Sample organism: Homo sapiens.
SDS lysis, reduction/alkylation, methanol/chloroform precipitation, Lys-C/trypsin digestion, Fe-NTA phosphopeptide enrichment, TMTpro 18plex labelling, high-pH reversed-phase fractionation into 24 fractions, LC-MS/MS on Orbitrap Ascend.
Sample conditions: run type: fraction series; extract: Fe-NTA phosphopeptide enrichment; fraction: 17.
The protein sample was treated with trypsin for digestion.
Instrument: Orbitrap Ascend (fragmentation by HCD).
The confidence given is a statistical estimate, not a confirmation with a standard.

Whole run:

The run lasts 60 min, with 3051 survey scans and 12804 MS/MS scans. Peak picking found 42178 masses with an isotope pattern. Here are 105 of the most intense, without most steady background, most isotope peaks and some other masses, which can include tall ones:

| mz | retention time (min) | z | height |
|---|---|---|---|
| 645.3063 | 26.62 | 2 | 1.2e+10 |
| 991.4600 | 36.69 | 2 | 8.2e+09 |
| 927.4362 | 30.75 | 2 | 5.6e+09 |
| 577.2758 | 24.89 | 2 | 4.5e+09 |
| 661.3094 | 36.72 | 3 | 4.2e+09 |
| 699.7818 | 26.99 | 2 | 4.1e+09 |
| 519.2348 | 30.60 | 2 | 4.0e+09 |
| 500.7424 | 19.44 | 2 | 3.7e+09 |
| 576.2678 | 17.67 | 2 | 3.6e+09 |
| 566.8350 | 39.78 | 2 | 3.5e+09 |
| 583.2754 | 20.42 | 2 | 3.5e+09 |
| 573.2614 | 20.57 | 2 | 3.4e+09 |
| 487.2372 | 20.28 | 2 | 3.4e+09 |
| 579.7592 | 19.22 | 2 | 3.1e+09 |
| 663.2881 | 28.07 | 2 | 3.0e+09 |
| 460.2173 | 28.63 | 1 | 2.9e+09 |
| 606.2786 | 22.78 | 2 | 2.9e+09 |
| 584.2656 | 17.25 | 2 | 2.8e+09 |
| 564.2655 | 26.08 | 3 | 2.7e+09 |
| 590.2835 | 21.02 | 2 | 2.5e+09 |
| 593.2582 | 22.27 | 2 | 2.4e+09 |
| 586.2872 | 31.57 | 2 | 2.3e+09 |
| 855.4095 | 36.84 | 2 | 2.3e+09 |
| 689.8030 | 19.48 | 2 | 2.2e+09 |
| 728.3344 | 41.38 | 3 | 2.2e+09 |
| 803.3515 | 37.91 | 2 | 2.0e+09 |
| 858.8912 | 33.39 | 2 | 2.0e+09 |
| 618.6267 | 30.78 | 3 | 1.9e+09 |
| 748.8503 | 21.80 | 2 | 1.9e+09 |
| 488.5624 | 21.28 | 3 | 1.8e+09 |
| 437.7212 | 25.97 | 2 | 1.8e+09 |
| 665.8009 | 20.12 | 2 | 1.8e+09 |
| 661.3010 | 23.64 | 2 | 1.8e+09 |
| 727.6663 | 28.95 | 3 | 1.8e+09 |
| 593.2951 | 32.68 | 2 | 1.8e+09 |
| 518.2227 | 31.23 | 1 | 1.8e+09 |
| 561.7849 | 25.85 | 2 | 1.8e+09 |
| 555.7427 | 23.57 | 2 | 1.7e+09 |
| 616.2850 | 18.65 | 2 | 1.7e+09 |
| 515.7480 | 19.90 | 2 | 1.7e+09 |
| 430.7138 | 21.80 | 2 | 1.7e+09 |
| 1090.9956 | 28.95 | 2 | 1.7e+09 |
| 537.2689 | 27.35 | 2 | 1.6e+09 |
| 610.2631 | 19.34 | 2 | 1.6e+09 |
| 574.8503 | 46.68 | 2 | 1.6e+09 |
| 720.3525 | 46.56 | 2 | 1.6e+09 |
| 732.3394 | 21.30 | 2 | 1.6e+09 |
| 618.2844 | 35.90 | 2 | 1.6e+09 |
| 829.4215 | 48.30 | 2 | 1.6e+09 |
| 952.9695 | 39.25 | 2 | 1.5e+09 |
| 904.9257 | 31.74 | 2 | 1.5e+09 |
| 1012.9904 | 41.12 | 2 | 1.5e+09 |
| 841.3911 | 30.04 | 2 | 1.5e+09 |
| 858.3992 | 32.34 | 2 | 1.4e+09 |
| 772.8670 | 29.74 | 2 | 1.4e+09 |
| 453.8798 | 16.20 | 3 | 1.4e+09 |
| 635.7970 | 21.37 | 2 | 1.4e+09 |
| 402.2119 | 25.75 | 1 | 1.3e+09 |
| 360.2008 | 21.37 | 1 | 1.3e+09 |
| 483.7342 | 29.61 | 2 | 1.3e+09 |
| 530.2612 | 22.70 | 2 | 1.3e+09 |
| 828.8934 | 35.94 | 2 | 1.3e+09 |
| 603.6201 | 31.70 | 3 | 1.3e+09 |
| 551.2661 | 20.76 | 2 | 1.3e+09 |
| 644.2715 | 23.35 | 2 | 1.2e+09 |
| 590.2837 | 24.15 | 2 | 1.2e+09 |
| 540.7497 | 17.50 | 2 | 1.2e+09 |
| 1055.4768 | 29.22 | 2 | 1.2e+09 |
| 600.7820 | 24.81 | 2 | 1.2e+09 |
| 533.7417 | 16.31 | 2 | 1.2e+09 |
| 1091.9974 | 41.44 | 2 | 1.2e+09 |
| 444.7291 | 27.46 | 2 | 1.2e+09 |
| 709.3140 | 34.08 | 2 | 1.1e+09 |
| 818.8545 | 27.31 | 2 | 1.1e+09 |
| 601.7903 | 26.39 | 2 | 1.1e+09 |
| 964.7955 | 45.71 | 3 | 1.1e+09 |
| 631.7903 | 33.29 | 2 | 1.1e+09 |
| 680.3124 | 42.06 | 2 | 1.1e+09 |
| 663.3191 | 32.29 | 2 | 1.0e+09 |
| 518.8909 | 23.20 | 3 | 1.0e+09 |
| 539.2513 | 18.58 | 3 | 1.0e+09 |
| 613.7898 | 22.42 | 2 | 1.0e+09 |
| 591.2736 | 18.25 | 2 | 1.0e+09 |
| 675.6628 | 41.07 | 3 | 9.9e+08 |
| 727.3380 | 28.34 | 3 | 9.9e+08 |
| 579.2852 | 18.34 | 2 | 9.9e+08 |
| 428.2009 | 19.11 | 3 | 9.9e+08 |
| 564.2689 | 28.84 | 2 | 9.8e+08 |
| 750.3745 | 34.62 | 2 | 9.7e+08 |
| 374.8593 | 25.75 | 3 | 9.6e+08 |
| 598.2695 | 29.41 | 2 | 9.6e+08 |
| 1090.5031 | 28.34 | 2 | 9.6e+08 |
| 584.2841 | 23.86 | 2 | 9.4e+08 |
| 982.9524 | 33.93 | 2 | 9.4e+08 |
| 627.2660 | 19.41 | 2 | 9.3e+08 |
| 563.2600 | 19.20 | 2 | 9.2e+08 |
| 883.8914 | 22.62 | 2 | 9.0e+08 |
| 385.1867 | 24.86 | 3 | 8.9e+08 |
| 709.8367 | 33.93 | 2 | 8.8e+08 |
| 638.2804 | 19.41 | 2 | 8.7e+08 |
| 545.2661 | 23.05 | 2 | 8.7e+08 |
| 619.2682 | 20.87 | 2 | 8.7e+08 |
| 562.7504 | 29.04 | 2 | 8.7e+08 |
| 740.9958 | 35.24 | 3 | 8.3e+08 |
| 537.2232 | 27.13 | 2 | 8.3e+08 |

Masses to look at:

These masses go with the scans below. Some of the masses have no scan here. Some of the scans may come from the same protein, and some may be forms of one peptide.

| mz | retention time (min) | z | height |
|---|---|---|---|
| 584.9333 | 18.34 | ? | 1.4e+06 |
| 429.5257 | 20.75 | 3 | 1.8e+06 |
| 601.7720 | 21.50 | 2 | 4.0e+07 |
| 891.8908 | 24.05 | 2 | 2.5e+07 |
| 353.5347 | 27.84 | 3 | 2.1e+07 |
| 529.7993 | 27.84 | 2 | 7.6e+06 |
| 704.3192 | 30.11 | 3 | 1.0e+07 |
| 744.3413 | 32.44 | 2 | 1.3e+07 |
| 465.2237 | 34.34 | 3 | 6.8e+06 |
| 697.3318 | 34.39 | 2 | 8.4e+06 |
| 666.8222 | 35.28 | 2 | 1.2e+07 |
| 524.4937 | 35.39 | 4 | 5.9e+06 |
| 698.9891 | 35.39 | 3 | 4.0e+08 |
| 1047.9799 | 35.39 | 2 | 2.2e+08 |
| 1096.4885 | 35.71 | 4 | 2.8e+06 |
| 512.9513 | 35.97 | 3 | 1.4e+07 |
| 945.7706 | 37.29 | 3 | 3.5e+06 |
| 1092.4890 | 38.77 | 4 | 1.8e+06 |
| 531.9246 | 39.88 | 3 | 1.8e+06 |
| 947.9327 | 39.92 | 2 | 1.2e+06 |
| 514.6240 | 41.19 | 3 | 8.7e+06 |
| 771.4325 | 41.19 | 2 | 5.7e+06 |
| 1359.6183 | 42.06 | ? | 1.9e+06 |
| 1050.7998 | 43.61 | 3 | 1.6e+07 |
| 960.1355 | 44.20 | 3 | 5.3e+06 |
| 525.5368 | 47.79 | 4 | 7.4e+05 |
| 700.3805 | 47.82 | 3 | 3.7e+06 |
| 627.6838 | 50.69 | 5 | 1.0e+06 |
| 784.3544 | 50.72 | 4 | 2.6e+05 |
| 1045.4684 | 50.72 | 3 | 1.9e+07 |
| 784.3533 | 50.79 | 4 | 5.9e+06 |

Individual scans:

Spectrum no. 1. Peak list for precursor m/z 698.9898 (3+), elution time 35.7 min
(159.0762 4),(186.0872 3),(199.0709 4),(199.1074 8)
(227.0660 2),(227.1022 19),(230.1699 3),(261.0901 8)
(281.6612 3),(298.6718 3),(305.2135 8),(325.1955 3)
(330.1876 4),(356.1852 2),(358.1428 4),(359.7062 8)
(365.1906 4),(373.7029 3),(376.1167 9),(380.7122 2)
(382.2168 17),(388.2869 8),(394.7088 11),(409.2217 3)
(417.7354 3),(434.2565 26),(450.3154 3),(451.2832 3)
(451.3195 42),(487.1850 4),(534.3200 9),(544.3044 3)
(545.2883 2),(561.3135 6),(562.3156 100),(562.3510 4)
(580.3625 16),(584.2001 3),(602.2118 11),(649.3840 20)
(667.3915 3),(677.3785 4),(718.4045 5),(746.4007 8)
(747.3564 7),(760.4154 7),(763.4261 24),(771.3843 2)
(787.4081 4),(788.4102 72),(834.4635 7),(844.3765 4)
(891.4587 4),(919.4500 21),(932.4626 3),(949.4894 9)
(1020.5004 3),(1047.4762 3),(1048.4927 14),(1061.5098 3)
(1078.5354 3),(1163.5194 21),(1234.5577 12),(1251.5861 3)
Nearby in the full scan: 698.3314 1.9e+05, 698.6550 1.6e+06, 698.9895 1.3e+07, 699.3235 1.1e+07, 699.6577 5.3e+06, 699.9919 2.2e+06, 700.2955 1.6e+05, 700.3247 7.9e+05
Peptide matches:
1. (tmtpro)-EQPEMEDANS(ph)EK(tmtpro) (confident, 99%)
From: Serine/threonine-protein kinase PRP4 homolog (PRP4K, Q13523)
Ions assigned: internal AN (186.0872), internal PE-CO (199.1074), internal PE (227.1022), internal EM (261.0901), tag ion (305.2135), y3-H3PO4++ (325.1955), internal PEM (358.1428), internal MED (376.1167), y4-H3PO4++ (382.2168), y5-H3PO4++ (417.7354), b1 (434.2565), y1 (451.3195), internal PEME (487.1850), a2 (534.3200), b2-H2O (544.3044), b2-NH3 (545.2883), b2 (562.3156), y2-H2O (562.3510), y2 (580.3625), internal PEMED (602.2118), y3-H3PO4 (649.3840), y3 (747.3564), a4 (760.4154), y4-H3PO4 (763.4261), b4-NH3 (771.3843), b4 (788.4102), y5-H3PO4 (834.4635), y4-NH3 (844.3765), a5 (891.4587), b5 (919.4500), y6-H3PO4 (949.4894), a6 (1020.5004), y6 (1047.4762), b6 (1048.4927), y7-H3PO4 (1078.5354), b7 (1163.5194), b8 (1234.5577)

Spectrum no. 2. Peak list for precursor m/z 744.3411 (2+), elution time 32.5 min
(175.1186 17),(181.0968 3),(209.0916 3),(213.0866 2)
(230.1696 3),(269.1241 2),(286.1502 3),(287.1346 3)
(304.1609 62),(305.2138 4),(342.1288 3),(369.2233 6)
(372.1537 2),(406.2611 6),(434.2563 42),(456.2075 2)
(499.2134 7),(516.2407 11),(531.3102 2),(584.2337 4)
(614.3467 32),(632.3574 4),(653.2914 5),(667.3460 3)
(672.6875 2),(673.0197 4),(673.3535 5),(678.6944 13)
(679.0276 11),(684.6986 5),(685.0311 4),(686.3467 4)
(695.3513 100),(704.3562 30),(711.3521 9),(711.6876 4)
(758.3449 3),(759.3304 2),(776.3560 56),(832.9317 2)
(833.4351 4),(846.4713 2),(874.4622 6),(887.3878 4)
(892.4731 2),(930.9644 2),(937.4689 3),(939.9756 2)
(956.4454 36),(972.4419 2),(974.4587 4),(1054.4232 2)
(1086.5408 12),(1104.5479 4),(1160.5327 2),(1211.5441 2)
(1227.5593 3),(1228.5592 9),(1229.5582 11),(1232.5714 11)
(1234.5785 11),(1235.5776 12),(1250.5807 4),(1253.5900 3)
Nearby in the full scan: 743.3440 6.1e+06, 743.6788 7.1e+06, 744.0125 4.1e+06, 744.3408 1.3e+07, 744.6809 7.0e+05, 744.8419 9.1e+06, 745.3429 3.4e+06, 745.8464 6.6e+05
Peptide matches:
1. (tmtpro)-EPT(ph)PYPDER (confident, 99%)
From: Microtubule-associated protein 1A (MAP1A, P78559)
Ions assigned: y1 (175.1186), internal PD (213.0866), y2-H2O (286.1502), y2-NH3 (287.1346), y2 (304.1609), tag ion (305.2138), internal PDE (342.1288), a1 (406.2611), b1 (434.2563), y4-NH3 (499.2134), y4 (516.2407), b2 (531.3102), b3-H3PO4 (614.3467), precursor-H3PO4++ (695.3513), y6-H2O (758.3449), y6-NH3 (759.3304), y6 (776.3560), b5-H3PO4 (874.4622), y8-H3PO4 (956.4454), b5 (972.4419), y8 (1054.4232), b7-H3PO4 (1086.5408)

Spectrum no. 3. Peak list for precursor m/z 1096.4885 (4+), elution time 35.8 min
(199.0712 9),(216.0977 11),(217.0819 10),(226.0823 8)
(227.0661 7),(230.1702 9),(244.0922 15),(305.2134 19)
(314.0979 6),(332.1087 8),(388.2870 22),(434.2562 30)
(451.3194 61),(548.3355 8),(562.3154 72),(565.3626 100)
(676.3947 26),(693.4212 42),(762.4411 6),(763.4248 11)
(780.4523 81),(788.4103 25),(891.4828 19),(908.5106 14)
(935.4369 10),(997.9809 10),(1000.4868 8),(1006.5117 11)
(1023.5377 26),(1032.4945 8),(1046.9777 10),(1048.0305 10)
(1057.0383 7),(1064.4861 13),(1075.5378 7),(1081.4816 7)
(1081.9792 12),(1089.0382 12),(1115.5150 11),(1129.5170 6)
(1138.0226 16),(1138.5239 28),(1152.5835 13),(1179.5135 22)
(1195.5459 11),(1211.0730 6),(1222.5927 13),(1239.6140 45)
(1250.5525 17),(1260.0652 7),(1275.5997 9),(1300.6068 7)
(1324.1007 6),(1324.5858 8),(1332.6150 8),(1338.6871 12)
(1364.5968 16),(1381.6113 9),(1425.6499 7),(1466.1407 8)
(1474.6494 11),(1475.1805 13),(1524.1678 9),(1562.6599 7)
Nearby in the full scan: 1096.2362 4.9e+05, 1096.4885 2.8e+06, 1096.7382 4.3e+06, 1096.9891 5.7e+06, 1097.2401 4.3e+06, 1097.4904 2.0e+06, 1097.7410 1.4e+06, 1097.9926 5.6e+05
Relative to scan 1, the neutral mass is about 2287.98 Da heavier. Shared peaks include scan 1's b1, b2, b4 and y1.
Peptide matches:
1. (tmtpro)-EQPEM(ox)EDANS(ph)EK(tmtpro)S(ph)INEENGEVSEDQSQNK(tmtpro) (confident, 99%)
From: Serine/threonine-protein kinase PRP4 homolog (PRP4K, Q13523)
Ions assigned: internal SE-H2O (199.0712), internal QS (216.0977), internal SE (217.0819), internal NE-H2O (226.0823), internal NE (244.0922), tag ion (305.2134), internal SED-H2O (314.0979), internal SED (332.1087), b1 (434.2562), y1 (451.3194), y2-NH3 (548.3355), b2 (562.3154), y2 (565.3626), y3-NH3 (676.3947), y3 (693.4212), y4-H2O (762.4411), y4-NH3 (763.4248), y4 (780.4523), b4 (788.4103), y5-NH3 (891.4828), y5 (908.5106), b5 (935.4369), b12-H3PO4++ (997.9809), b6-CH4SO (1000.4868), y6-NH3 (1006.5117), y6 (1023.5377), b12++ (1046.9777), b6 (1064.4861), b13-H3PO4++ (1081.4816), b13-H3PO4++ 13C (1081.9792), b7-CH4SO (1115.5150), b14-H3PO4++ (1138.0226), b14-H3PO4++ 13C (1138.5239), y7 (1152.5835), b7 (1179.5135), y8-NH3 (1222.5927), y8 (1239.6140), b8 (1250.5525), b17-H3PO4++ (1324.1007), y9 (1338.6871), b9 (1364.5968), b11-H3PO4 (1562.6599)

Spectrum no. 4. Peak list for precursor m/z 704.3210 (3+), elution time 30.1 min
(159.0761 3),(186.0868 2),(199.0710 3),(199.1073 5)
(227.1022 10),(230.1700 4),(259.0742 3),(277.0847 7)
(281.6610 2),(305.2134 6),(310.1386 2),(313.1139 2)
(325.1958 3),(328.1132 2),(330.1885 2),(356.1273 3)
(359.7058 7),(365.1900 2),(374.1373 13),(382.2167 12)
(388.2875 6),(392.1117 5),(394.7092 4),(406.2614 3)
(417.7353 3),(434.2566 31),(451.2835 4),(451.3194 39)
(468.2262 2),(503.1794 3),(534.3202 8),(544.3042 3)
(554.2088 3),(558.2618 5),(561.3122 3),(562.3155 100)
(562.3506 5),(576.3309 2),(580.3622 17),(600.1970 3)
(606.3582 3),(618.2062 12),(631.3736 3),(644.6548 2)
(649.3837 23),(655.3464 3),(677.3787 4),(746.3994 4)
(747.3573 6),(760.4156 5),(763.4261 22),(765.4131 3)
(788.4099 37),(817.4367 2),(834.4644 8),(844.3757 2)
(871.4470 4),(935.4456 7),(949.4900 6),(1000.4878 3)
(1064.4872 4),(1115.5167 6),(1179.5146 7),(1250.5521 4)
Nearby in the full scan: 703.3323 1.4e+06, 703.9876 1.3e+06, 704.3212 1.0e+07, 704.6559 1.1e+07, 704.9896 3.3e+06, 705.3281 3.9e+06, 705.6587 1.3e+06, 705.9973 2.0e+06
Compared with scan 1, the neutral mass is about 15.99 Da heavier. Recurring here: that scan's b1, b2, b4, y1, y2 and y3. Moved by the same mass: scan 1's b5 to 935.4456, b6 to 1064.4872, b7 to 1179.5146, b8 to 1250.5521.
Peptide matches:
1. (tmtpro)-EQPEM(ox)EDANS(ph)EK(tmtpro) (confident, 99%)
From: Serine/threonine-protein kinase PRP4 homolog (PRP4K, Q13523)
Ions assigned: internal AN (186.0868), internal PE-CO (199.1073), internal PE (227.1022), internal EM(ox)-H2O (259.0742), internal EM(ox) (277.0847), tag ion (305.2134), y3-H3PO4++ (325.1958), internal PEM(ox)-H2O (356.1273), internal PEM(ox) (374.1373), y4-H3PO4++ (382.2167), internal M(ox)ED (392.1117), a1 (406.2614), y5-H3PO4++ (417.7353), b1 (434.2566), y1 (451.3194), internal PEM(ox)E (503.1794), a2 (534.3202), b2-H2O (544.3042), b2 (562.3155), y2-H2O (562.3506), y2 (580.3622), internal PEM(ox)ED (618.2062), a3 (631.3736), y3-H3PO4 (649.3837), y3 (747.3573), a4 (760.4156), y4-H3PO4 (763.4261), b4 (788.4099), y5-H3PO4 (834.4644), y4-NH3 (844.3757), b5-CH4SO (871.4470), b5 (935.4456), y6-H3PO4 (949.4900), b6-CH4SO (1000.4878), b6 (1064.4872), b7-CH4SO (1115.5167), b7 (1179.5146), b8 (1250.5521)

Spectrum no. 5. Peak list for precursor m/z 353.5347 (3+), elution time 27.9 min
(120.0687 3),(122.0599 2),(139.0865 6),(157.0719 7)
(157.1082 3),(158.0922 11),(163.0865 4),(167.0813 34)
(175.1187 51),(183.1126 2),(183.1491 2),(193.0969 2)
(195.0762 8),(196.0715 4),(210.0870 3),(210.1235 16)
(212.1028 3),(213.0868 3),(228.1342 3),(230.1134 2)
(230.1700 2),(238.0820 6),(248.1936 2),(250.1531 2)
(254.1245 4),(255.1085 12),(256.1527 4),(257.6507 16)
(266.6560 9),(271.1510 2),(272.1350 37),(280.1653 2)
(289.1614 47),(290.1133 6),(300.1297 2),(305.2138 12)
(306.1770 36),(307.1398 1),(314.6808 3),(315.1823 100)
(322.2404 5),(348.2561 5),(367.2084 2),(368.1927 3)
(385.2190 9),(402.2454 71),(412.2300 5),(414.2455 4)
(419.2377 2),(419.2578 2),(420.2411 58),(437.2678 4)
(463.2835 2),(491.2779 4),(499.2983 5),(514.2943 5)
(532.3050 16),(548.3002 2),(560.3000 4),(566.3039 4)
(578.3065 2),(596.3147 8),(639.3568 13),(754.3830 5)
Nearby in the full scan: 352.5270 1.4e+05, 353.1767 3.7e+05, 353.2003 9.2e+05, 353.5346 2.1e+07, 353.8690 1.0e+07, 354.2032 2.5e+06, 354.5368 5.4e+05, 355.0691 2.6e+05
Peptide matches:
1. (tmtpro)-DAS(-h2o)PINR (fairly confident, 90%)
From: Serine/threonine-protein kinase PRP4 homolog (PRP4K, Q13523)
Ions assigned: internal S(-h2o)P-CO (139.0865), y1-H2O (157.1082), y1-NH3 (158.0922), internal S(-h2o)P (167.0813), y1 (175.1187), internal IN (228.1342), y4++ (250.1531), y2-H2O (271.1510), y2-NH3 (272.1350), internal S(-h2o)PI (280.1653), y2 (289.1614), tag ion (305.2138), y3-NH3 (385.2190), y3 (402.2454), b1 (420.2411), a2 (463.2835), b2 (491.2779), y4 (499.2983), a3 (532.3050), b3 (560.3000), y6 (639.3568)

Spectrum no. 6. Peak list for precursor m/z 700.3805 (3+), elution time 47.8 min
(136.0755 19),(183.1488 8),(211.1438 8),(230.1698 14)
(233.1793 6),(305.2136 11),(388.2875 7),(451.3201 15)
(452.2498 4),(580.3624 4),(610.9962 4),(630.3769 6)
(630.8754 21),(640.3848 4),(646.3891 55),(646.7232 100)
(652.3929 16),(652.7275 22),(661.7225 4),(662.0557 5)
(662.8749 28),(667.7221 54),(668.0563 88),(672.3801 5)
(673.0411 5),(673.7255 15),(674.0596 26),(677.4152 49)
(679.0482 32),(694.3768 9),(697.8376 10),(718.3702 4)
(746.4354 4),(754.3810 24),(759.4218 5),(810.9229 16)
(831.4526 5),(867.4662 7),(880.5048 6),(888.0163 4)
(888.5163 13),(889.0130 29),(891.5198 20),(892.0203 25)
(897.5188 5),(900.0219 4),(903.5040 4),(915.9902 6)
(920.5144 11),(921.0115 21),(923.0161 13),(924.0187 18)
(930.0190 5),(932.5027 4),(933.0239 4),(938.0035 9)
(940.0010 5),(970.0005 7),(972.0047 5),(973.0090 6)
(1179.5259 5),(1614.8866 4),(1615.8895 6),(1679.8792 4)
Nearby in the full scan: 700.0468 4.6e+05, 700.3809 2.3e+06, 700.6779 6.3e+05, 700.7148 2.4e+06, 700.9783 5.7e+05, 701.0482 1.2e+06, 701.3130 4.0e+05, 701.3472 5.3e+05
Peptide matches:
1. (tmtpro)-M(ox)LEEK(tmtpro)S(ph)PEK(tmtpro) (confident, 99%)
From: Microtubule-associated protein 1A (MAP1A, P78559)
Ions assigned: tag ion (305.2136), y1 (451.3201), b1 (452.2498), y2 (580.3624), b3-CH4SO (630.3769), b6-H3PO4++ (662.8749), precursor-H3PO4+++ (667.7221), precursor-H3PO4+++ 13C (668.0563), y3 (677.4152), precursor-CH4SO+++ (679.0482), b3 (694.3768), y4-H3PO4 (746.4354), b4-CH4SO (759.4218)

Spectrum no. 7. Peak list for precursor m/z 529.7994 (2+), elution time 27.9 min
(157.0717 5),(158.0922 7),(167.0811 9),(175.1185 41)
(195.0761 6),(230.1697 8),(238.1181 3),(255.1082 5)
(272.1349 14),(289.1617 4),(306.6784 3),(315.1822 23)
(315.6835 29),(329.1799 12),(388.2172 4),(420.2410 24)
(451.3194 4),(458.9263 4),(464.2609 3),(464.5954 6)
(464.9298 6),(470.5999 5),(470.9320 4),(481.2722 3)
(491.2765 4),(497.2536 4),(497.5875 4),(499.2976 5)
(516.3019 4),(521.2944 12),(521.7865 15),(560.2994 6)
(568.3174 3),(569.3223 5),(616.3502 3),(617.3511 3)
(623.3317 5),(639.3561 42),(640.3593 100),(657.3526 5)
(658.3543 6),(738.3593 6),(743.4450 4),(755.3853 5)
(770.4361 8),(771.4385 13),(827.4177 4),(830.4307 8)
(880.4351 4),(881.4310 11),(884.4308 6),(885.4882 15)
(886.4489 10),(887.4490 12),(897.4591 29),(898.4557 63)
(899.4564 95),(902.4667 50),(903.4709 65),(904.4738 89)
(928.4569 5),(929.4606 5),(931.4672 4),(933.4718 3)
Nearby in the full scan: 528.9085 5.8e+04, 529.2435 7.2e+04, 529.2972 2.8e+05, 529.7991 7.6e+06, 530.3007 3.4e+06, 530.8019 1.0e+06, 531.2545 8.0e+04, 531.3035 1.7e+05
Same neutral mass as scan 5, at another charge and at about the same time. The peaks in common include scan 5's b1, b2, b3, y1, y2, y4 and y6.
Peptide matches:
1. (tmtpro)-DAS(-h2o)PINR (fairly confident, 90%)
From: Serine/threonine-protein kinase PRP4 homolog (PRP4K, Q13523)
Ions assigned: y1-NH3 (158.0922), y1 (175.1185), y2-NH3 (272.1349), y2 (289.1617), b1 (420.2410), b2 (491.2765), y4 (499.2976), b3 (560.2994), y5 (568.3174), y6 (639.3561), b4 (657.3526), b5 (770.4361)

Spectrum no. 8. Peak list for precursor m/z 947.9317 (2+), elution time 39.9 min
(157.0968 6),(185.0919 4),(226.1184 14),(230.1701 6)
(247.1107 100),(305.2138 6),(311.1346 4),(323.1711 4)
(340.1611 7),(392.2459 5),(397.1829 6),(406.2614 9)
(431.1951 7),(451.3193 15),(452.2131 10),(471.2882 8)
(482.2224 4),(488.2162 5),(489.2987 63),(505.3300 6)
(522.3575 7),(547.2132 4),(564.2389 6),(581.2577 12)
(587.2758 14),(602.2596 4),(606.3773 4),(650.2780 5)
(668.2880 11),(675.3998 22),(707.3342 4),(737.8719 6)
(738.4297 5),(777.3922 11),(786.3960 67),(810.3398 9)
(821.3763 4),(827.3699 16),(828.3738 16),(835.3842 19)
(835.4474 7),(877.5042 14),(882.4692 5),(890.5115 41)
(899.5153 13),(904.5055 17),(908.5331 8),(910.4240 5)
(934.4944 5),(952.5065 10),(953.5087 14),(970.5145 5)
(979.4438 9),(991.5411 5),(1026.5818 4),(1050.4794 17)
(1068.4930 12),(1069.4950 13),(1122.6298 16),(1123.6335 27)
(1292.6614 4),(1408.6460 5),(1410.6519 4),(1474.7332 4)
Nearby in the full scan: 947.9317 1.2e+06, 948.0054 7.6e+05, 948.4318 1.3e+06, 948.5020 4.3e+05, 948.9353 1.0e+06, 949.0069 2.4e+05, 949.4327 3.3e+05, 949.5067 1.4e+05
Peptide matches:
1. (tmtpro)-TT(ph)PPESAPQNGPSPM (confident, 99%)
From: Probable E3 ubiquitin-protein ligase IRF2BPL (IRF2BPL, Q9H1B7)
Ions assigned: y2 (247.1107), tag ion (305.2138), internal PQN (340.1611), internal PQNG (397.1829), b1 (406.2614), y4 (431.1951), internal PPESA (482.2224), y5 (488.2162), b2-H3PO4 (489.2987), b2 (587.2758), y6 (602.2596), y8-NH3 (810.3398), y8 (827.3699), y8 13C (828.3738), b5 (910.4240), b7-H3PO4 (970.5145), b6-H2O (979.4438), b7-H2O (1050.4794), b7 (1068.4930), b7 13C (1069.4950)

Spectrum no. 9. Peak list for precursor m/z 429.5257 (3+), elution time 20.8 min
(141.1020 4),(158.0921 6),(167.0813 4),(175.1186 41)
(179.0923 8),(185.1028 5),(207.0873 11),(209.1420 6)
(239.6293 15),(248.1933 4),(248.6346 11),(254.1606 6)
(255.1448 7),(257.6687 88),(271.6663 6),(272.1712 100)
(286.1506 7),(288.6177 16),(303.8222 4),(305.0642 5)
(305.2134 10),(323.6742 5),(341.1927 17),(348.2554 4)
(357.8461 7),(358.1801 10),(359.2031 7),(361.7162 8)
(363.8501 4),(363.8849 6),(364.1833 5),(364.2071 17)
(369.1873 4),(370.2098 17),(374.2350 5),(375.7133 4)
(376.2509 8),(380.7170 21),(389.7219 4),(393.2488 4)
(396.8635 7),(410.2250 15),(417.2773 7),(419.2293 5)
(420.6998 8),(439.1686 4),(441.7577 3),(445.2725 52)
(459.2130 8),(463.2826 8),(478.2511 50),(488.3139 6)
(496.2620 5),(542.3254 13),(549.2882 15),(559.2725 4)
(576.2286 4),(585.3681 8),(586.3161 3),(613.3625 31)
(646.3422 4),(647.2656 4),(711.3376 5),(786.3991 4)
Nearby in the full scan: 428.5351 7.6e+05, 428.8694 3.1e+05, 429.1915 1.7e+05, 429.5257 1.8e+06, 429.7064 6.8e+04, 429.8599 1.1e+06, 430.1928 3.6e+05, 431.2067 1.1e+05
Peptide matches:
1. (tmtpro)-AS(ph)PAHS(ph)PR (confident, 99%)
From: Transducin-like enhancer protein 1 (TLE1, Q04724)
Ions assigned: y1-NH3 (158.0921), y1 (175.1186), y4-H3PO4++ (239.6293), y2-H2O (254.1606), y2-NH3 (255.1448), y2 (272.1712), y4++ (288.6177), internal HS(ph) (305.0642), tag ion (305.2134), y6-H3PO4++ (323.6742), y3-H3PO4 (341.1927), a1 (348.2554), b5-H3PO4++ (375.7133), b1 (376.2509), precursor-H3PO4+++ (396.8635), y3 (439.1686), b2-H3PO4 (445.2725), b6-H3PO4++ (459.2130), y4-H3PO4 (478.2511), b3-H3PO4 (542.3254), y5-H3PO4 (549.2882), y4 (576.2286), b4-H3PO4 (613.3625), y6-H3PO4 (646.3422), y5 (647.2656), b4 (711.3376)

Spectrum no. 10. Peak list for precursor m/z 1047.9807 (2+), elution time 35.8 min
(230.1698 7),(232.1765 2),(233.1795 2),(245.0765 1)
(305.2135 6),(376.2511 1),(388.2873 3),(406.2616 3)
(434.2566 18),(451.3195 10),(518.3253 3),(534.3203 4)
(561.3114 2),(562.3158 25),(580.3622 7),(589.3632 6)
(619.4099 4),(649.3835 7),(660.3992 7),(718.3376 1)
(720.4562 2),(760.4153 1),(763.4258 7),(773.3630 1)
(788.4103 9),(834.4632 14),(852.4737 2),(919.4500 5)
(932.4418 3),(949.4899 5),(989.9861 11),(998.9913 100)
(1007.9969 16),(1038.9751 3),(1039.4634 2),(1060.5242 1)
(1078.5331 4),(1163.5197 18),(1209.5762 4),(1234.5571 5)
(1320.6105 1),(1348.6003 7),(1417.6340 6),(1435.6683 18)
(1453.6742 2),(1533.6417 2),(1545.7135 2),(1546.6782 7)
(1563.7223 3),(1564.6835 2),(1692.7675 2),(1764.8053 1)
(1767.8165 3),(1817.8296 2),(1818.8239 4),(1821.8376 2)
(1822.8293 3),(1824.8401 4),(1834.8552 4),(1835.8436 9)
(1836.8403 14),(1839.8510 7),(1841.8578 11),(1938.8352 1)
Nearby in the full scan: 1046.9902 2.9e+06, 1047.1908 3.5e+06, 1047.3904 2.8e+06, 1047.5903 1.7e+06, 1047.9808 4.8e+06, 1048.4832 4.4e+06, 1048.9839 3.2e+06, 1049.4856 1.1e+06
The same neutral mass as scan 1, at another charge and at about the same time. The peaks in common include scan 1's b1, b2, b4, b5, b7, b8, y1 and y2.
Peptide matches:
1. (tmtpro)-EQPEMEDANS(ph)EK(tmtpro) (confident, 99%)
From: Serine/threonine-protein kinase PRP4 homolog (PRP4K, Q13523)
Ions assigned: internal ED (245.0765), tag ion (305.2135), a1 (406.2616), b1 (434.2566), y1 (451.3195), a2 (534.3203), b2 (562.3158), y2 (580.3622), y3-H3PO4 (649.3835), y10-H3PO4++ (718.3376), a4 (760.4153), y4-H3PO4 (763.4258), b4 (788.4103), y5-H3PO4 (834.4632), b5 (919.4500), y5 (932.4418), y6-H3PO4 (949.4899), precursor-H3PO4++ (998.9913), precursor-H2O++ (1038.9751), precursor-NH3++ (1039.4634), y7-H3PO4 (1078.5331), b7 (1163.5197), y8-H3PO4 (1209.5762), b8 (1234.5571), a9 (1320.6105), b9 (1348.6003), b10-H3PO4 (1417.6340), y10-H3PO4 (1435.6683), y10 (1533.6417), y11-H3PO4 (1563.7223)

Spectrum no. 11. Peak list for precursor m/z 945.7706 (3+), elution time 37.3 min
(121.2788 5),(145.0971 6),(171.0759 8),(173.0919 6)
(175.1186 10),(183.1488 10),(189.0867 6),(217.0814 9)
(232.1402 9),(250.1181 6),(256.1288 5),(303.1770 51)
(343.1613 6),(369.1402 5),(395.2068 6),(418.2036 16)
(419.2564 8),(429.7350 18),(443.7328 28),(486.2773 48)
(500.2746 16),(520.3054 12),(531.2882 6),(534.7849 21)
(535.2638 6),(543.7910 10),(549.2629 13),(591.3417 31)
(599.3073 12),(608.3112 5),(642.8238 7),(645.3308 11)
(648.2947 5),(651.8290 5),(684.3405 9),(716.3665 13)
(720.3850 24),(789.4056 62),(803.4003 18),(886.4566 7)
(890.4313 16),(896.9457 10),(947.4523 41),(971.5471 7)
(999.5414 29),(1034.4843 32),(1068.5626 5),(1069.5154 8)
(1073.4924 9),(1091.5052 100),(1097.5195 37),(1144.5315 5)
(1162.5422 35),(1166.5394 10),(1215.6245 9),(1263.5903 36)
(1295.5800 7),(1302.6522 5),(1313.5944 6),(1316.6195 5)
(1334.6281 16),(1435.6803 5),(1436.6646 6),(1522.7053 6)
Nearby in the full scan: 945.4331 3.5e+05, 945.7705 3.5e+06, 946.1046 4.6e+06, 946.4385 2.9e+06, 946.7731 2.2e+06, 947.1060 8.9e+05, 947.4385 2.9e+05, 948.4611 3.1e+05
Peptide matches:
1. (tmtpro)-NTAES(ph)PISESTATAGSGSSANLDAGR (confident, 99%)
From: NHS-like protein 2 (NHSL2, Q5HYW2)
Ions assigned: internal TA-CO (145.0971), internal ST-H2O (171.0759), internal TA (173.0919), y1 (175.1186), internal ST (189.0867), internal SE (217.0814), y2 (232.1402), y3 (303.1770), internal NLD (343.1613), y4 (418.2036), b1 (419.2564), b2 (520.3054), y5 (531.2882), b3 (591.3417), y6 (645.3308), y7 (716.3665), b4 (720.3850), b5-H3PO4 (789.4056), y8 (803.4003), b6-H3PO4 (886.4566), y9 (890.4313), y10 (947.4523), b7-H3PO4 (999.5414), y11 (1034.4843), y12-H2O (1073.4924), y12 (1091.5052), b7 (1097.5195), y13-H2O (1144.5315), y13 (1162.5422), b8-H2O (1166.5394), b9-H3PO4 (1215.6245), y14 (1263.5903), b9-H2O (1295.5800), b10-H3PO4 (1302.6522), b9 (1313.5944), y15-H2O (1316.6195), y15 (1334.6281), y16 (1435.6803), y17 (1522.7053)

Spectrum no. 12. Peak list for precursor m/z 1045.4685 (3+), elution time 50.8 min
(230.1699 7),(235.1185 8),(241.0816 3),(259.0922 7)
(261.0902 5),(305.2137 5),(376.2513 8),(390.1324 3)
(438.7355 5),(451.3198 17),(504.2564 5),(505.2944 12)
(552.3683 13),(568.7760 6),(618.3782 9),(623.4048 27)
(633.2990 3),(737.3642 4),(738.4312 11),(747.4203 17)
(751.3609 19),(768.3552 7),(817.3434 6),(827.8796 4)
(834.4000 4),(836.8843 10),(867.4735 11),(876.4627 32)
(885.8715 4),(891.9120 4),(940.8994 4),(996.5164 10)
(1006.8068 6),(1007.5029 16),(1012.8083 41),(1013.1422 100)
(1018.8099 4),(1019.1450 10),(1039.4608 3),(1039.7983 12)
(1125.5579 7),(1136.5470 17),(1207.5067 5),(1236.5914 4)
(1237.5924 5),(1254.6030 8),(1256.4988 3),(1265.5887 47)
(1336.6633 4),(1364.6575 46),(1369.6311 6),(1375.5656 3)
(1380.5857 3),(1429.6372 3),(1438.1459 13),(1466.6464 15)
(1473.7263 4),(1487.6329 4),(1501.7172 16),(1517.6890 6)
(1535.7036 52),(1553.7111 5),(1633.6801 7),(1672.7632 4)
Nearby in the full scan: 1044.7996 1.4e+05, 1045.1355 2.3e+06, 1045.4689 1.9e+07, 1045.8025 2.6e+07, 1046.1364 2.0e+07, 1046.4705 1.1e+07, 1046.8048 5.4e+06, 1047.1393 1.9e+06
Peptide matches:
1. (tmtpro)-AELEEMEEVHPS(ph)DEEEEDATK(tmtpro) (confident, 99%)
From: Microtubule-associated protein 1A (MAP1A, P78559)
Ions assigned: internal HP (235.1185), internal EE-H2O (241.0816), internal EE (259.0922), internal EM (261.0902), tag ion (305.2137), b1 (376.2513), internal EEM (390.1324), y1 (451.3198), b2 (505.2944), y2 (552.3683), b3 (618.3782), y3 (623.4048), y4 (738.4312), b4 (747.4203), b10++ (751.3609), y11-H3PO4++ (768.3552), y11++ (817.3434), b12-H3PO4++ (834.4000), y12-H3PO4++ (836.8843), y5 (867.4735), b5 (876.4627), y12++ (885.8715), b13-H3PO4++ (891.9120), b13++ (940.8994), y6 (996.5164), b6 (1007.5029), precursor-H3PO4+++ (1012.8083), precursor-H3PO4+++ 13C (1013.1422), precursor-H2O+++ (1039.4608), precursor-NH3+++ (1039.7983), y7 (1125.5579), b7 (1136.5470), b18-H3PO4++ (1207.5067), y8-H2O (1236.5914), a8 (1237.5924), y8 (1254.6030), b18++ (1256.4988), b8 (1265.5887), a9 (1336.6633), b9 (1364.6575), y9 (1369.6311), a10 (1473.7263), b10 (1501.7172), y11-H3PO4 (1535.7036), y11 (1633.6801), y12-H3PO4 (1672.7632)

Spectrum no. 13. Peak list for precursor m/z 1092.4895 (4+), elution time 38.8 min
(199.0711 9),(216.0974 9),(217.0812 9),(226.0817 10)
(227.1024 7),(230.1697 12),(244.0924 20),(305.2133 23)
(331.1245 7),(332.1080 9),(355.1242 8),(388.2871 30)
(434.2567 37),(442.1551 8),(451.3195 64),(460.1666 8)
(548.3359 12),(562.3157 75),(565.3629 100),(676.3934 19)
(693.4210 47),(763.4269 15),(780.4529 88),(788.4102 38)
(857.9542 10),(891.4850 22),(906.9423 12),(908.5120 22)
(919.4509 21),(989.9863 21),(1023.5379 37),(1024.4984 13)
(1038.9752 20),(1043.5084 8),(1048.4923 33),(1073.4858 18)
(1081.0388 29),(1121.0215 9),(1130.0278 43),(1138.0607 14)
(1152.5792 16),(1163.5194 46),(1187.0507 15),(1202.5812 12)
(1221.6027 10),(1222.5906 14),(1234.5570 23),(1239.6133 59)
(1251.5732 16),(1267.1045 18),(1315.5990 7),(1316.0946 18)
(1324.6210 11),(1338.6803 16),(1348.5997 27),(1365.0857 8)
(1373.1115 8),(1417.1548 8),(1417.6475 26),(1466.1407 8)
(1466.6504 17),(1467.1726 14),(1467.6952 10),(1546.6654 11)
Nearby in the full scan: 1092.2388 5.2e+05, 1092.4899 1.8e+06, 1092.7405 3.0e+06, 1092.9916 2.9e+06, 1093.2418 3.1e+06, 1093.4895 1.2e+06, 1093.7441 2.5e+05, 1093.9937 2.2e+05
Relative to scan 3, the neutral mass is about 16.00 Da lighter. The peaks in common include that scan's y2, y3, y4, y5, y6, y7, y8 and y9. Shifted by that mass: scan 3's b5 to 919.4509, b6 to 1048.4923, b7 to 1163.5194, b8 to 1234.5570, b9 to 1348.5997.
Peptide matches:
1. (tmtpro)-EQPEMEDANS(ph)EK(tmtpro)S(ph)INEENGEVSEDQSQNK(tmtpro) (confident, 99%)
From: Serine/threonine-protein kinase PRP4 homolog (PRP4K, Q13523)
Ions assigned: internal SE-H2O (199.0711), internal QS (216.0974), internal SE (217.0812), internal NE-H2O (226.0817), internal PE (227.1024), internal NE (244.0924), tag ion (305.2133), internal DQS (331.1245), internal SED (332.1080), b1 (434.2567), y1 (451.3195), internal SEDQ (460.1666), y2-NH3 (548.3359), b2 (562.3157), y2 (565.3629), y3-NH3 (676.3934), y3 (693.4210), y4-NH3 (763.4269), y4 (780.4529), b4 (788.4102), y5-NH3 (891.4850), y5 (908.5120), b5 (919.4509), b12-H3PO4++ (989.9863), y6 (1023.5379), b12++ (1038.9752), b6 (1048.4923), b13-H3PO4++ (1073.4858), b14-H3PO4++ (1130.0278), y7 (1152.5792), b7 (1163.5194), b15-H3PO4++ (1187.0507), y8-H2O (1221.6027), y8-NH3 (1222.5906), b8 (1234.5570), y8 (1239.6133), b16-H3PO4++ (1251.5732), b17-H3PO4++ (1316.0946), y9 (1338.6803), b9 (1348.5997), b17++ (1365.0857), b18-H3PO4++ (1373.1115), b20-H3PO4++ (1466.1407), b20-H3PO4++ 13C (1466.6504), b11-H3PO4 (1546.6654)

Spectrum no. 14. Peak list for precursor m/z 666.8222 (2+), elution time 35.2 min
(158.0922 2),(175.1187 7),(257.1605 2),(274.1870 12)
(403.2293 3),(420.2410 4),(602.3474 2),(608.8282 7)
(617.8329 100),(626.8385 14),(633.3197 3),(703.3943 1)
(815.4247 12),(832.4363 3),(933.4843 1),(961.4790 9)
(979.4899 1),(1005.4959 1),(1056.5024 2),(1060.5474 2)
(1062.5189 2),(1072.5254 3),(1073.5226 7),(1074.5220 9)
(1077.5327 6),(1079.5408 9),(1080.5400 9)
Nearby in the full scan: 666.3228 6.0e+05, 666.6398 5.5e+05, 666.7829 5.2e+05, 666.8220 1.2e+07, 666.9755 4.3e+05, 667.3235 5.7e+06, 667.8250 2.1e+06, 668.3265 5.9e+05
Peptide matches:
1. (tmtpro)-DLS(ph)TEEVR (confident, 98%)
From: Microtubule-associated protein 1A (MAP1A, P78559)
Ions assigned: y1-NH3 (158.0922), y1 (175.1187), y2-NH3 (257.1605), y2 (274.1870), y3 (403.2293), b1 (420.2410), b3-H3PO4 (602.3474), precursor-H3PO4++ (617.8329), y5 (633.3197), b4-H3PO4 (703.3943), y7-H3PO4 (815.4247), b5-H3PO4 (832.4363), b6-H3PO4 (961.4790), b7-H3PO4 (1060.5474)

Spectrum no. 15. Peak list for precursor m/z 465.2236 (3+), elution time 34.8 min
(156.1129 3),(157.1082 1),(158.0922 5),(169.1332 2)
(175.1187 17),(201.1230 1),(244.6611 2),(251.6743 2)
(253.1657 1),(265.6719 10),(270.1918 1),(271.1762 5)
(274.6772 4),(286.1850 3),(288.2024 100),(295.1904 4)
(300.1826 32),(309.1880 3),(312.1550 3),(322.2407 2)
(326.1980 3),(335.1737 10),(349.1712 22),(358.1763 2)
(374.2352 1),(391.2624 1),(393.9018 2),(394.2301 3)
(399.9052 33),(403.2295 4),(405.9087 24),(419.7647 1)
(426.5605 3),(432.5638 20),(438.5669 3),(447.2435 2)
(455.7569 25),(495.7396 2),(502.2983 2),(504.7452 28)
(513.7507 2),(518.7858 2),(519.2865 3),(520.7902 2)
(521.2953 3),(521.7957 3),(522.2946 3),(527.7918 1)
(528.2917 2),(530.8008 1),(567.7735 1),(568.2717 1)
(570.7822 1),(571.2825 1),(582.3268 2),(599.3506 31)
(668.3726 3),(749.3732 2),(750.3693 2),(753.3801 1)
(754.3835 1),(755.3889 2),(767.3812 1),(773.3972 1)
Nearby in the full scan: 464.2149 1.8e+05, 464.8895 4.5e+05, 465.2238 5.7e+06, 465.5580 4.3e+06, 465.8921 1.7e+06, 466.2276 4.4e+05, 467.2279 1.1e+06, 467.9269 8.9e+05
Peptide matches:
1. (tmtpro)-S(ph)RS(ph)PVDLR (confident, 99%)
From: Serine/threonine-protein kinase PRP4 homolog (PRP4K, Q13523)
Ions assigned: y1-H2O (157.1082), y1-NH3 (158.0922), y1 (175.1187), b2-H3PO4++ (265.6719), y2-H2O (270.1918), y2-NH3 (271.1762), y2 (288.2024), y5++ (300.1826), internal PVD (312.1550), b3-H3PO4++ (349.1712), y3 (403.2295), precursor-H3PO4+++ (432.5638), y4 (502.2983), b6-H3PO4++ (504.7452), y5-NH3 (582.3268), y5 (599.3506), y6-H3PO4 (668.3726)

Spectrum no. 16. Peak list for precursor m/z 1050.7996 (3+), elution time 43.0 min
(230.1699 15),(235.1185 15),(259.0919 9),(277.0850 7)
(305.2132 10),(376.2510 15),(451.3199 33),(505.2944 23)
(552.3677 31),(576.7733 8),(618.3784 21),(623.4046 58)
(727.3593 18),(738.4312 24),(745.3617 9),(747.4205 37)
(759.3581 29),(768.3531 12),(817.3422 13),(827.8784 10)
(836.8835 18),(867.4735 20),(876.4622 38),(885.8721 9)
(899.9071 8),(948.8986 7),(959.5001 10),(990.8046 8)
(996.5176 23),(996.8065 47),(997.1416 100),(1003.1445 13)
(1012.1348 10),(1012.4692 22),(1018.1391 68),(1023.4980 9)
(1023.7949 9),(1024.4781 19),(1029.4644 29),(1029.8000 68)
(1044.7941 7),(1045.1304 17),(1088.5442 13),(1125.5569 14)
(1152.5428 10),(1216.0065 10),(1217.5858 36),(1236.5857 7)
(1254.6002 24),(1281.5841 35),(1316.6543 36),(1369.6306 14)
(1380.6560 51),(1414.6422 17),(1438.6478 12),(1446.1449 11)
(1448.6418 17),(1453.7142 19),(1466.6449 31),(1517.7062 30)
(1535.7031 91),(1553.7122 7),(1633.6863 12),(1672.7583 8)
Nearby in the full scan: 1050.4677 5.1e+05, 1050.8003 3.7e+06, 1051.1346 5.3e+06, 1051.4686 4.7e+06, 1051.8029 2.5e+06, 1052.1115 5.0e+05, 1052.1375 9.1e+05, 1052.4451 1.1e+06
Against scan 12, the neutral mass is about 15.99 Da heavier. Shared peaks include scan 12's y5, y6, y7, y8, y9, y11, y11++ and y12++. Shifted by that mass: scan 12's b6 to 1023.4980, b7 to 1152.5428, b8 to 1281.5841, b9 to 1380.6560, b10 to 1517.7062.
Peptide matches:
1. (tmtpro)-AELEEM(ox)EEVHPS(ph)DEEEEDATK(tmtpro) (confident, 99%)
From: Microtubule-associated protein 1A (MAP1A, P78559)
Ions assigned: internal HP (235.1185), internal EE (259.0919), internal EM(ox) (277.0850), tag ion (305.2132), b1 (376.2510), y1 (451.3199), b2 (505.2944), y2 (552.3677), b3 (618.3784), y3 (623.4046), y4 (738.4312), b4 (747.4205), b10++ (759.3581), y11-H3PO4++ (768.3531), y11++ (817.3422), y12-H3PO4++ (836.8835), y5 (867.4735), b5 (876.4622), y12++ (885.8721), b13-H3PO4++ (899.9071), b13++ (948.8986), b6-CH4SO (959.5001), y6 (996.5176), precursor-H3PO4+++ (1018.1391), b6 (1023.4980), precursor-CH4SO+++ (1029.4644), precursor-CH4SO+++ 13C (1029.8000), precursor-H2O+++ (1044.7941), precursor-NH3+++ (1045.1304), b7-CH4SO (1088.5442), y7 (1125.5569), b7 (1152.5428), b8-CH4SO (1217.5858), y8-H2O (1236.5857), y8 (1254.6002), b8 (1281.5841), b9-CH4SO (1316.6543), y9 (1369.6306), b9 (1380.6560), y10-H3PO4 (1438.6478), b10-CH4SO (1453.7142), b10 (1517.7062), y11-H3PO4 (1535.7031), y11 (1633.6863), y12-H3PO4 (1672.7583)

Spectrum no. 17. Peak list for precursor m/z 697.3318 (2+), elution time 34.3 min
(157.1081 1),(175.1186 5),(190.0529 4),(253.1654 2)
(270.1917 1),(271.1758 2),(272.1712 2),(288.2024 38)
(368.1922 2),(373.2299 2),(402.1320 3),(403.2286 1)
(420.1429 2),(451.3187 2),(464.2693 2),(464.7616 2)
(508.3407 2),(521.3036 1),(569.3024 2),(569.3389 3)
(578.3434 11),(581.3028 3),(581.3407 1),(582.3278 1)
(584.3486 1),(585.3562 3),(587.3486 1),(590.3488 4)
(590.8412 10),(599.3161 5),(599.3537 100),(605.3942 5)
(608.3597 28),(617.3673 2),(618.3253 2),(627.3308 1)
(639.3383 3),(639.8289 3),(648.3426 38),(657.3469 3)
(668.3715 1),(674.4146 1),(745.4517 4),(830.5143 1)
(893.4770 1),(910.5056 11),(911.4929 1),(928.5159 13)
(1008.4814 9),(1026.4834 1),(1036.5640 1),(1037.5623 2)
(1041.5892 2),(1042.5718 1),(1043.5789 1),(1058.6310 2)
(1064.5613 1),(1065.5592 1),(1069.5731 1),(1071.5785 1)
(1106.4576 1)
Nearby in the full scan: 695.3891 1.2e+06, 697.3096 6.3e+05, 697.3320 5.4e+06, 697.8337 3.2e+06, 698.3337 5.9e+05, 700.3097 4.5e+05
The same neutral mass as scan 15, in a different charge state and at about the same time. Recurring here: that scan's y1, y2, y3 and y5.
Peptide matches:
1. (tmtpro)-S(ph)RS(ph)PVDLR (confident, 99%)
From: Serine/threonine-protein kinase PRP4 homolog (PRP4K, Q13523)
Ions assigned: y1-H2O (157.1081), y1 (175.1186), y2-H2O (270.1917), y2-NH3 (271.1758), y2 (288.2024), y3 (403.2286), y5-H2O (581.3407), y5-NH3 (582.3278), y5 (599.3537), precursor-H3PO4++ (648.3426), y6-H3PO4 (668.3715), b6-H3PO4 (1008.4814), b6 (1106.4576)

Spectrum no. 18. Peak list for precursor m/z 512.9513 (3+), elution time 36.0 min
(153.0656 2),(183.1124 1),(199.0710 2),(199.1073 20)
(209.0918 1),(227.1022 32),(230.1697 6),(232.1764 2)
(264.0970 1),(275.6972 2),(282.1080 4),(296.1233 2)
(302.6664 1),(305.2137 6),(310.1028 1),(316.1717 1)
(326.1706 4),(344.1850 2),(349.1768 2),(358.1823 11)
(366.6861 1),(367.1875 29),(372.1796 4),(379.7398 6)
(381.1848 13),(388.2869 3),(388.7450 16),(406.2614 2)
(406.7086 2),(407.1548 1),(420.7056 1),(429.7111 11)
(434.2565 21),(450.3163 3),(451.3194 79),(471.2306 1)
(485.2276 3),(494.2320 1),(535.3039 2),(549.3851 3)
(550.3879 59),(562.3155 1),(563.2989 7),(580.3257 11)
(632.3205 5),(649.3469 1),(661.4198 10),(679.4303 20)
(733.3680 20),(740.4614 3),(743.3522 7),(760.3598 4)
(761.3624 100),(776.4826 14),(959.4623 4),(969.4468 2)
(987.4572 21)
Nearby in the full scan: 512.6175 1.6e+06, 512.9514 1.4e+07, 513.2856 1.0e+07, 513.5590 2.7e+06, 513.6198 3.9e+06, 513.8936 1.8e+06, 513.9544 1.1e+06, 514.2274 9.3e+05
Peptide matches:
1. (tmtpro)-EES(-h2o)EPEVK(tmtpro) (fairly confident, 85%)
From: Microtubule-associated protein 1A (MAP1A, P78559)
Ions assigned: internal ES(-h2o) (199.0710), internal EP-CO (199.1073), internal EP-H2O (209.0918), internal EP (227.1022), y2++ (275.6972), internal S(-h2o)EP (296.1233), tag ion (305.2137), internal PEV (326.1706), y4-H2O++ (379.7398), y4++ (388.7450), a1 (406.2614), b1 (434.2565), y1 (451.3194), a2 (535.3039), y2 (550.3879), b2 (563.2989), b3 (632.3205), y3-H2O (661.4198), y3 (679.4303), a4 (733.3680), b4-H2O (743.3522), b4 (761.3624), y4 (776.4826), a6 (959.4623), b6-H2O (969.4468), b6 (987.4572)

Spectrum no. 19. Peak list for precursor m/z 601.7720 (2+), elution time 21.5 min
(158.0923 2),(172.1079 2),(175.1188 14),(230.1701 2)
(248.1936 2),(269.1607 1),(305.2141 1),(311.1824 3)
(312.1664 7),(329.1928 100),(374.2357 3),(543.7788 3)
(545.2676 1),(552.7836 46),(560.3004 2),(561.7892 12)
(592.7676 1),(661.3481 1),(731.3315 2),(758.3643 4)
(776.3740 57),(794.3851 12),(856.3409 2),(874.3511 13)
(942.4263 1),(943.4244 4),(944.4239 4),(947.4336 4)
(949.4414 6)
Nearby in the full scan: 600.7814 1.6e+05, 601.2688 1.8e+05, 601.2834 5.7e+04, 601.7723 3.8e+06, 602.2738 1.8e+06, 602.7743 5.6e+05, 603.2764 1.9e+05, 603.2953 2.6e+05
Peptide matches:
1. (tmtpro)-S(ph)GETDPGR (confident, 99%)
From: Oligophrenin-1 (OPHN1, O60890)
Ions assigned: y1-NH3 (158.0923), y1 (175.1188), tag ion (305.2141), y3-H2O (311.1824), y3-NH3 (312.1664), y3 (329.1928), y5 (545.2676), precursor-H3PO4++ (552.7836), b3-H3PO4 (560.3004), precursor-H2O++ (592.7676), b4-H3PO4 (661.3481), y7 (731.3315), b5-H3PO4 (776.3740), b5-H2O (856.3409), b5 (874.3511)

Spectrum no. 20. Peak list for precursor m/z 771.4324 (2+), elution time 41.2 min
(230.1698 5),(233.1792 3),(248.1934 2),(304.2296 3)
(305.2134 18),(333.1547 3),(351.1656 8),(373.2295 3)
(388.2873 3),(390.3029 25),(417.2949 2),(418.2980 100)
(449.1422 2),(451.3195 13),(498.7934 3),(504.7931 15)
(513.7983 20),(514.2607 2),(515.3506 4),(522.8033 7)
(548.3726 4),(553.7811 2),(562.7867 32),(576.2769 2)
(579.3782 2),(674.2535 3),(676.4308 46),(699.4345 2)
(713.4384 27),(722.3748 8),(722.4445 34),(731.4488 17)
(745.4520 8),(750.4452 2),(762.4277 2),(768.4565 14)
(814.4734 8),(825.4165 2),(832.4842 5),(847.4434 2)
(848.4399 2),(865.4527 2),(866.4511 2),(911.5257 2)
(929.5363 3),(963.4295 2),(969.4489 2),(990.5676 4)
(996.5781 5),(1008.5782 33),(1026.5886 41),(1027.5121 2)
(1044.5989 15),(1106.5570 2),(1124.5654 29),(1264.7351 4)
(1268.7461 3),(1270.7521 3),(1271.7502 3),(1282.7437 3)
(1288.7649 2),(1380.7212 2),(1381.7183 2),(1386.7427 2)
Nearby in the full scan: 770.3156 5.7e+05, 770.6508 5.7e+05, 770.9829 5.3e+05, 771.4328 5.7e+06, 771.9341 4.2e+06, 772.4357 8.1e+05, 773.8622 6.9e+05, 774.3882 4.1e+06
Peptide matches:
1. (tmtpro)-LPPSS(ph)PQK(tmtpro) (confident, 99%)
From: SRC kinase signaling inhibitor 1 (SRCIN1, Q9C0H9)
Ions assigned: tag ion (305.2134), y4-H3PO4++ (373.2295), a1 (390.3029), b1 (418.2980), internal PPSS(ph) (449.1422), y1 (451.3195), y7-H3PO4++ (513.7983), y6++ (514.2607), b2 (515.3506), y7-H2O++ (553.7811), y7++ (562.7867), y2 (579.3782), internal PPSS(ph)PQ (674.2535), y3 (676.4308), b4 (699.4345), precursor-H3PO4++ (722.4445), y4-H3PO4 (745.4520), precursor-H2O++ (762.4277), b5-H3PO4 (768.4565), y4-H2O (825.4165), y5-H3PO4 (832.4842), y6-H3PO4 (929.5363), y7-H3PO4 (1026.5886), y6 (1027.5121), y7-H2O (1106.5570), y7 (1124.5654)

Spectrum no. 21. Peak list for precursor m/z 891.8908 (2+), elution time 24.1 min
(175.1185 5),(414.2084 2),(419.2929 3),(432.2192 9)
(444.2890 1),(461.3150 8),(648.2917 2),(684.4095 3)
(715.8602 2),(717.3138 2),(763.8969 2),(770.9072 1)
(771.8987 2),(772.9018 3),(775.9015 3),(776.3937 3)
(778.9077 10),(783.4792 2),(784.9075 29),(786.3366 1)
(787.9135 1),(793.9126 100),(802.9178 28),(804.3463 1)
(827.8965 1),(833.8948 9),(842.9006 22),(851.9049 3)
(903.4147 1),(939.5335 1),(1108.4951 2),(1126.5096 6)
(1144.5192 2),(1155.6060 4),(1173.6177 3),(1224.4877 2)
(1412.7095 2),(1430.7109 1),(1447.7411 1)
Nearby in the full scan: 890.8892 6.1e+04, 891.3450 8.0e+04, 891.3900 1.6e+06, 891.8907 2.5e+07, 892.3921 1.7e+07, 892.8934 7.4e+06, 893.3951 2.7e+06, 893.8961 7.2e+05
Peptide matches:
1. (tmtpro)-RPGS(ph)VSS(ph)TDQER (leaning, 75%)
2. (tmtpro)-RPGS(ph)VS(ph)STDQER (doubtful, 15%)
3. (tmtpro)-RPGS(ph)VSST(ph)DQER (doubtful, 5%)
From: Probable E3 ubiquitin-protein ligase IRF2BPL (IRF2BPL, Q9H1B7)
Ions assigned, assuming the first: y1 (175.1185), y3-H2O (414.2084), y3 (432.2192), b1 (461.3150), y5 (648.2917), b4-H3PO4 (684.4095), y6-H3PO4 (717.3138), b5-H3PO4 (783.4792), y7-H3PO4 (804.3463), precursor-H3PO4++ (842.9006), y8-H3PO4 (903.4147), y11-H3PO4 (1224.4877)

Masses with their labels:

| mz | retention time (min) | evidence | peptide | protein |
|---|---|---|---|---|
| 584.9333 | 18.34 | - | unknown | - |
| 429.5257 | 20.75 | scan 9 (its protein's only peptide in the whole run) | (tmtpro)-AS(ph)PAHS(ph)PR | TLE1 (rests on one peptide) |
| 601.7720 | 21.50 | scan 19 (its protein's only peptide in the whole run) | (tmtpro)-S(ph)GETDPGR | OPHN1 (rests on one peptide) |
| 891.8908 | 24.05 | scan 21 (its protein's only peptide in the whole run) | (tmtpro)-RPGS(ph)VSS(ph)TDQER (site uncertain) | IRF2BPL (rests on one peptide) |
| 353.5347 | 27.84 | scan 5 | (tmtpro)-DAS(-h2o)PINR | PRP4K |
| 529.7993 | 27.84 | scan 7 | (tmtpro)-DAS(-h2o)PINR | PRP4K |
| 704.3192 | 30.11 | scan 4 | (tmtpro)-EQPEM(ox)EDANS(ph)EK(tmtpro) | PRP4K |
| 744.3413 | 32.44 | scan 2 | (tmtpro)-EPT(ph)PYPDER | MAP1A |
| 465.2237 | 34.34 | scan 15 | (tmtpro)-S(ph)RS(ph)PVDLR | PRP4K |
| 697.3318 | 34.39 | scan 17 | (tmtpro)-S(ph)RS(ph)PVDLR | PRP4K |
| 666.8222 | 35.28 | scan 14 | (tmtpro)-DLS(ph)TEEVR | MAP1A |
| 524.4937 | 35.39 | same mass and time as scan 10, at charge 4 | (tmtpro)-EQPEMEDANS(ph)EK(tmtpro) | PRP4K |
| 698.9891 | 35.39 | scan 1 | (tmtpro)-EQPEMEDANS(ph)EK(tmtpro) | PRP4K |
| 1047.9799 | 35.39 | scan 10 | (tmtpro)-EQPEMEDANS(ph)EK(tmtpro) | PRP4K |
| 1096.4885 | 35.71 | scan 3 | (tmtpro)-EQPEM(ox)EDANS(ph)EK(tmtpro)S(ph)INEENGEVSEDQSQNK(tmtpro) | PRP4K |
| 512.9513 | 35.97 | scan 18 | (tmtpro)-EES(-h2o)EPEVK(tmtpro) | MAP1A |
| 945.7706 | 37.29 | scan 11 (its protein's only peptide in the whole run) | (tmtpro)-NTAES(ph)PISESTATAGSGSSANLDAGR | NHSL2 (rests on one peptide) |
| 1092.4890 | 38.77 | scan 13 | (tmtpro)-EQPEMEDANS(ph)EK(tmtpro)S(ph)INEENGEVSEDQSQNK(tmtpro) | PRP4K |
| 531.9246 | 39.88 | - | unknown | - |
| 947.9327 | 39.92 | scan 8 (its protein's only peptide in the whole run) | (tmtpro)-TT(ph)PPESAPQNGPSPM | IRF2BPL (rests on one peptide) |
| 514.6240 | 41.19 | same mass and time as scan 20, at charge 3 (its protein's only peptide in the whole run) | (tmtpro)-LPPSS(ph)PQK(tmtpro) | SRCIN1 (rests on one peptide) |
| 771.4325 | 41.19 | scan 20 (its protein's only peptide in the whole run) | (tmtpro)-LPPSS(ph)PQK(tmtpro) | SRCIN1 (rests on one peptide) |
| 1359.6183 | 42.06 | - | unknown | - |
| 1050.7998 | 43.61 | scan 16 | (tmtpro)-AELEEM(ox)EEVHPS(ph)DEEEEDATK(tmtpro) | MAP1A |
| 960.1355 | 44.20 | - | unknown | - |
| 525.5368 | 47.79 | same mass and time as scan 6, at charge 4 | (tmtpro)-M(ox)LEEK(tmtpro)S(ph)PEK(tmtpro) | MAP1A |
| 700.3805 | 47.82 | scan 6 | (tmtpro)-M(ox)LEEK(tmtpro)S(ph)PEK(tmtpro) | MAP1A |
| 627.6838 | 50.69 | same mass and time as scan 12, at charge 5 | (tmtpro)-AELEEMEEVHPS(ph)DEEEEDATK(tmtpro) | MAP1A |
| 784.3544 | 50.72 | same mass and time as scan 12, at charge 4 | (tmtpro)-AELEEMEEVHPS(ph)DEEEEDATK(tmtpro) | MAP1A |
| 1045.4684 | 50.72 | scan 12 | (tmtpro)-AELEEMEEVHPS(ph)DEEEEDATK(tmtpro) | MAP1A |
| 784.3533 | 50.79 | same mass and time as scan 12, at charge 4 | (tmtpro)-AELEEMEEVHPS(ph)DEEEEDATK(tmtpro) | MAP1A |

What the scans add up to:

- Scans 1, 3, 4, 5, 7, 10, 13, 15 and 17: 4 peptides of Serine/threonine-protein kinase PRP4 homolog (PRP4K, Q13523). These scans cover residues 11-39, 292-299 and 429-435 of its 1007 residues.
- Scans 2, 6, 12, 14, 16 and 18: 5 peptides of Microtubule-associated protein 1A (MAP1A, P78559). These scans cover residues 642-649, 656-676, 1595-1603, 1955-1963 and 2465-2472 of its 2803 residues.
- Scans 8 and 21: 2 peptides of Probable E3 ubiquitin-protein ligase IRF2BPL (IRF2BPL, Q9H1B7). These scans cover residues 331-342 and 610-624 of its 796 residues.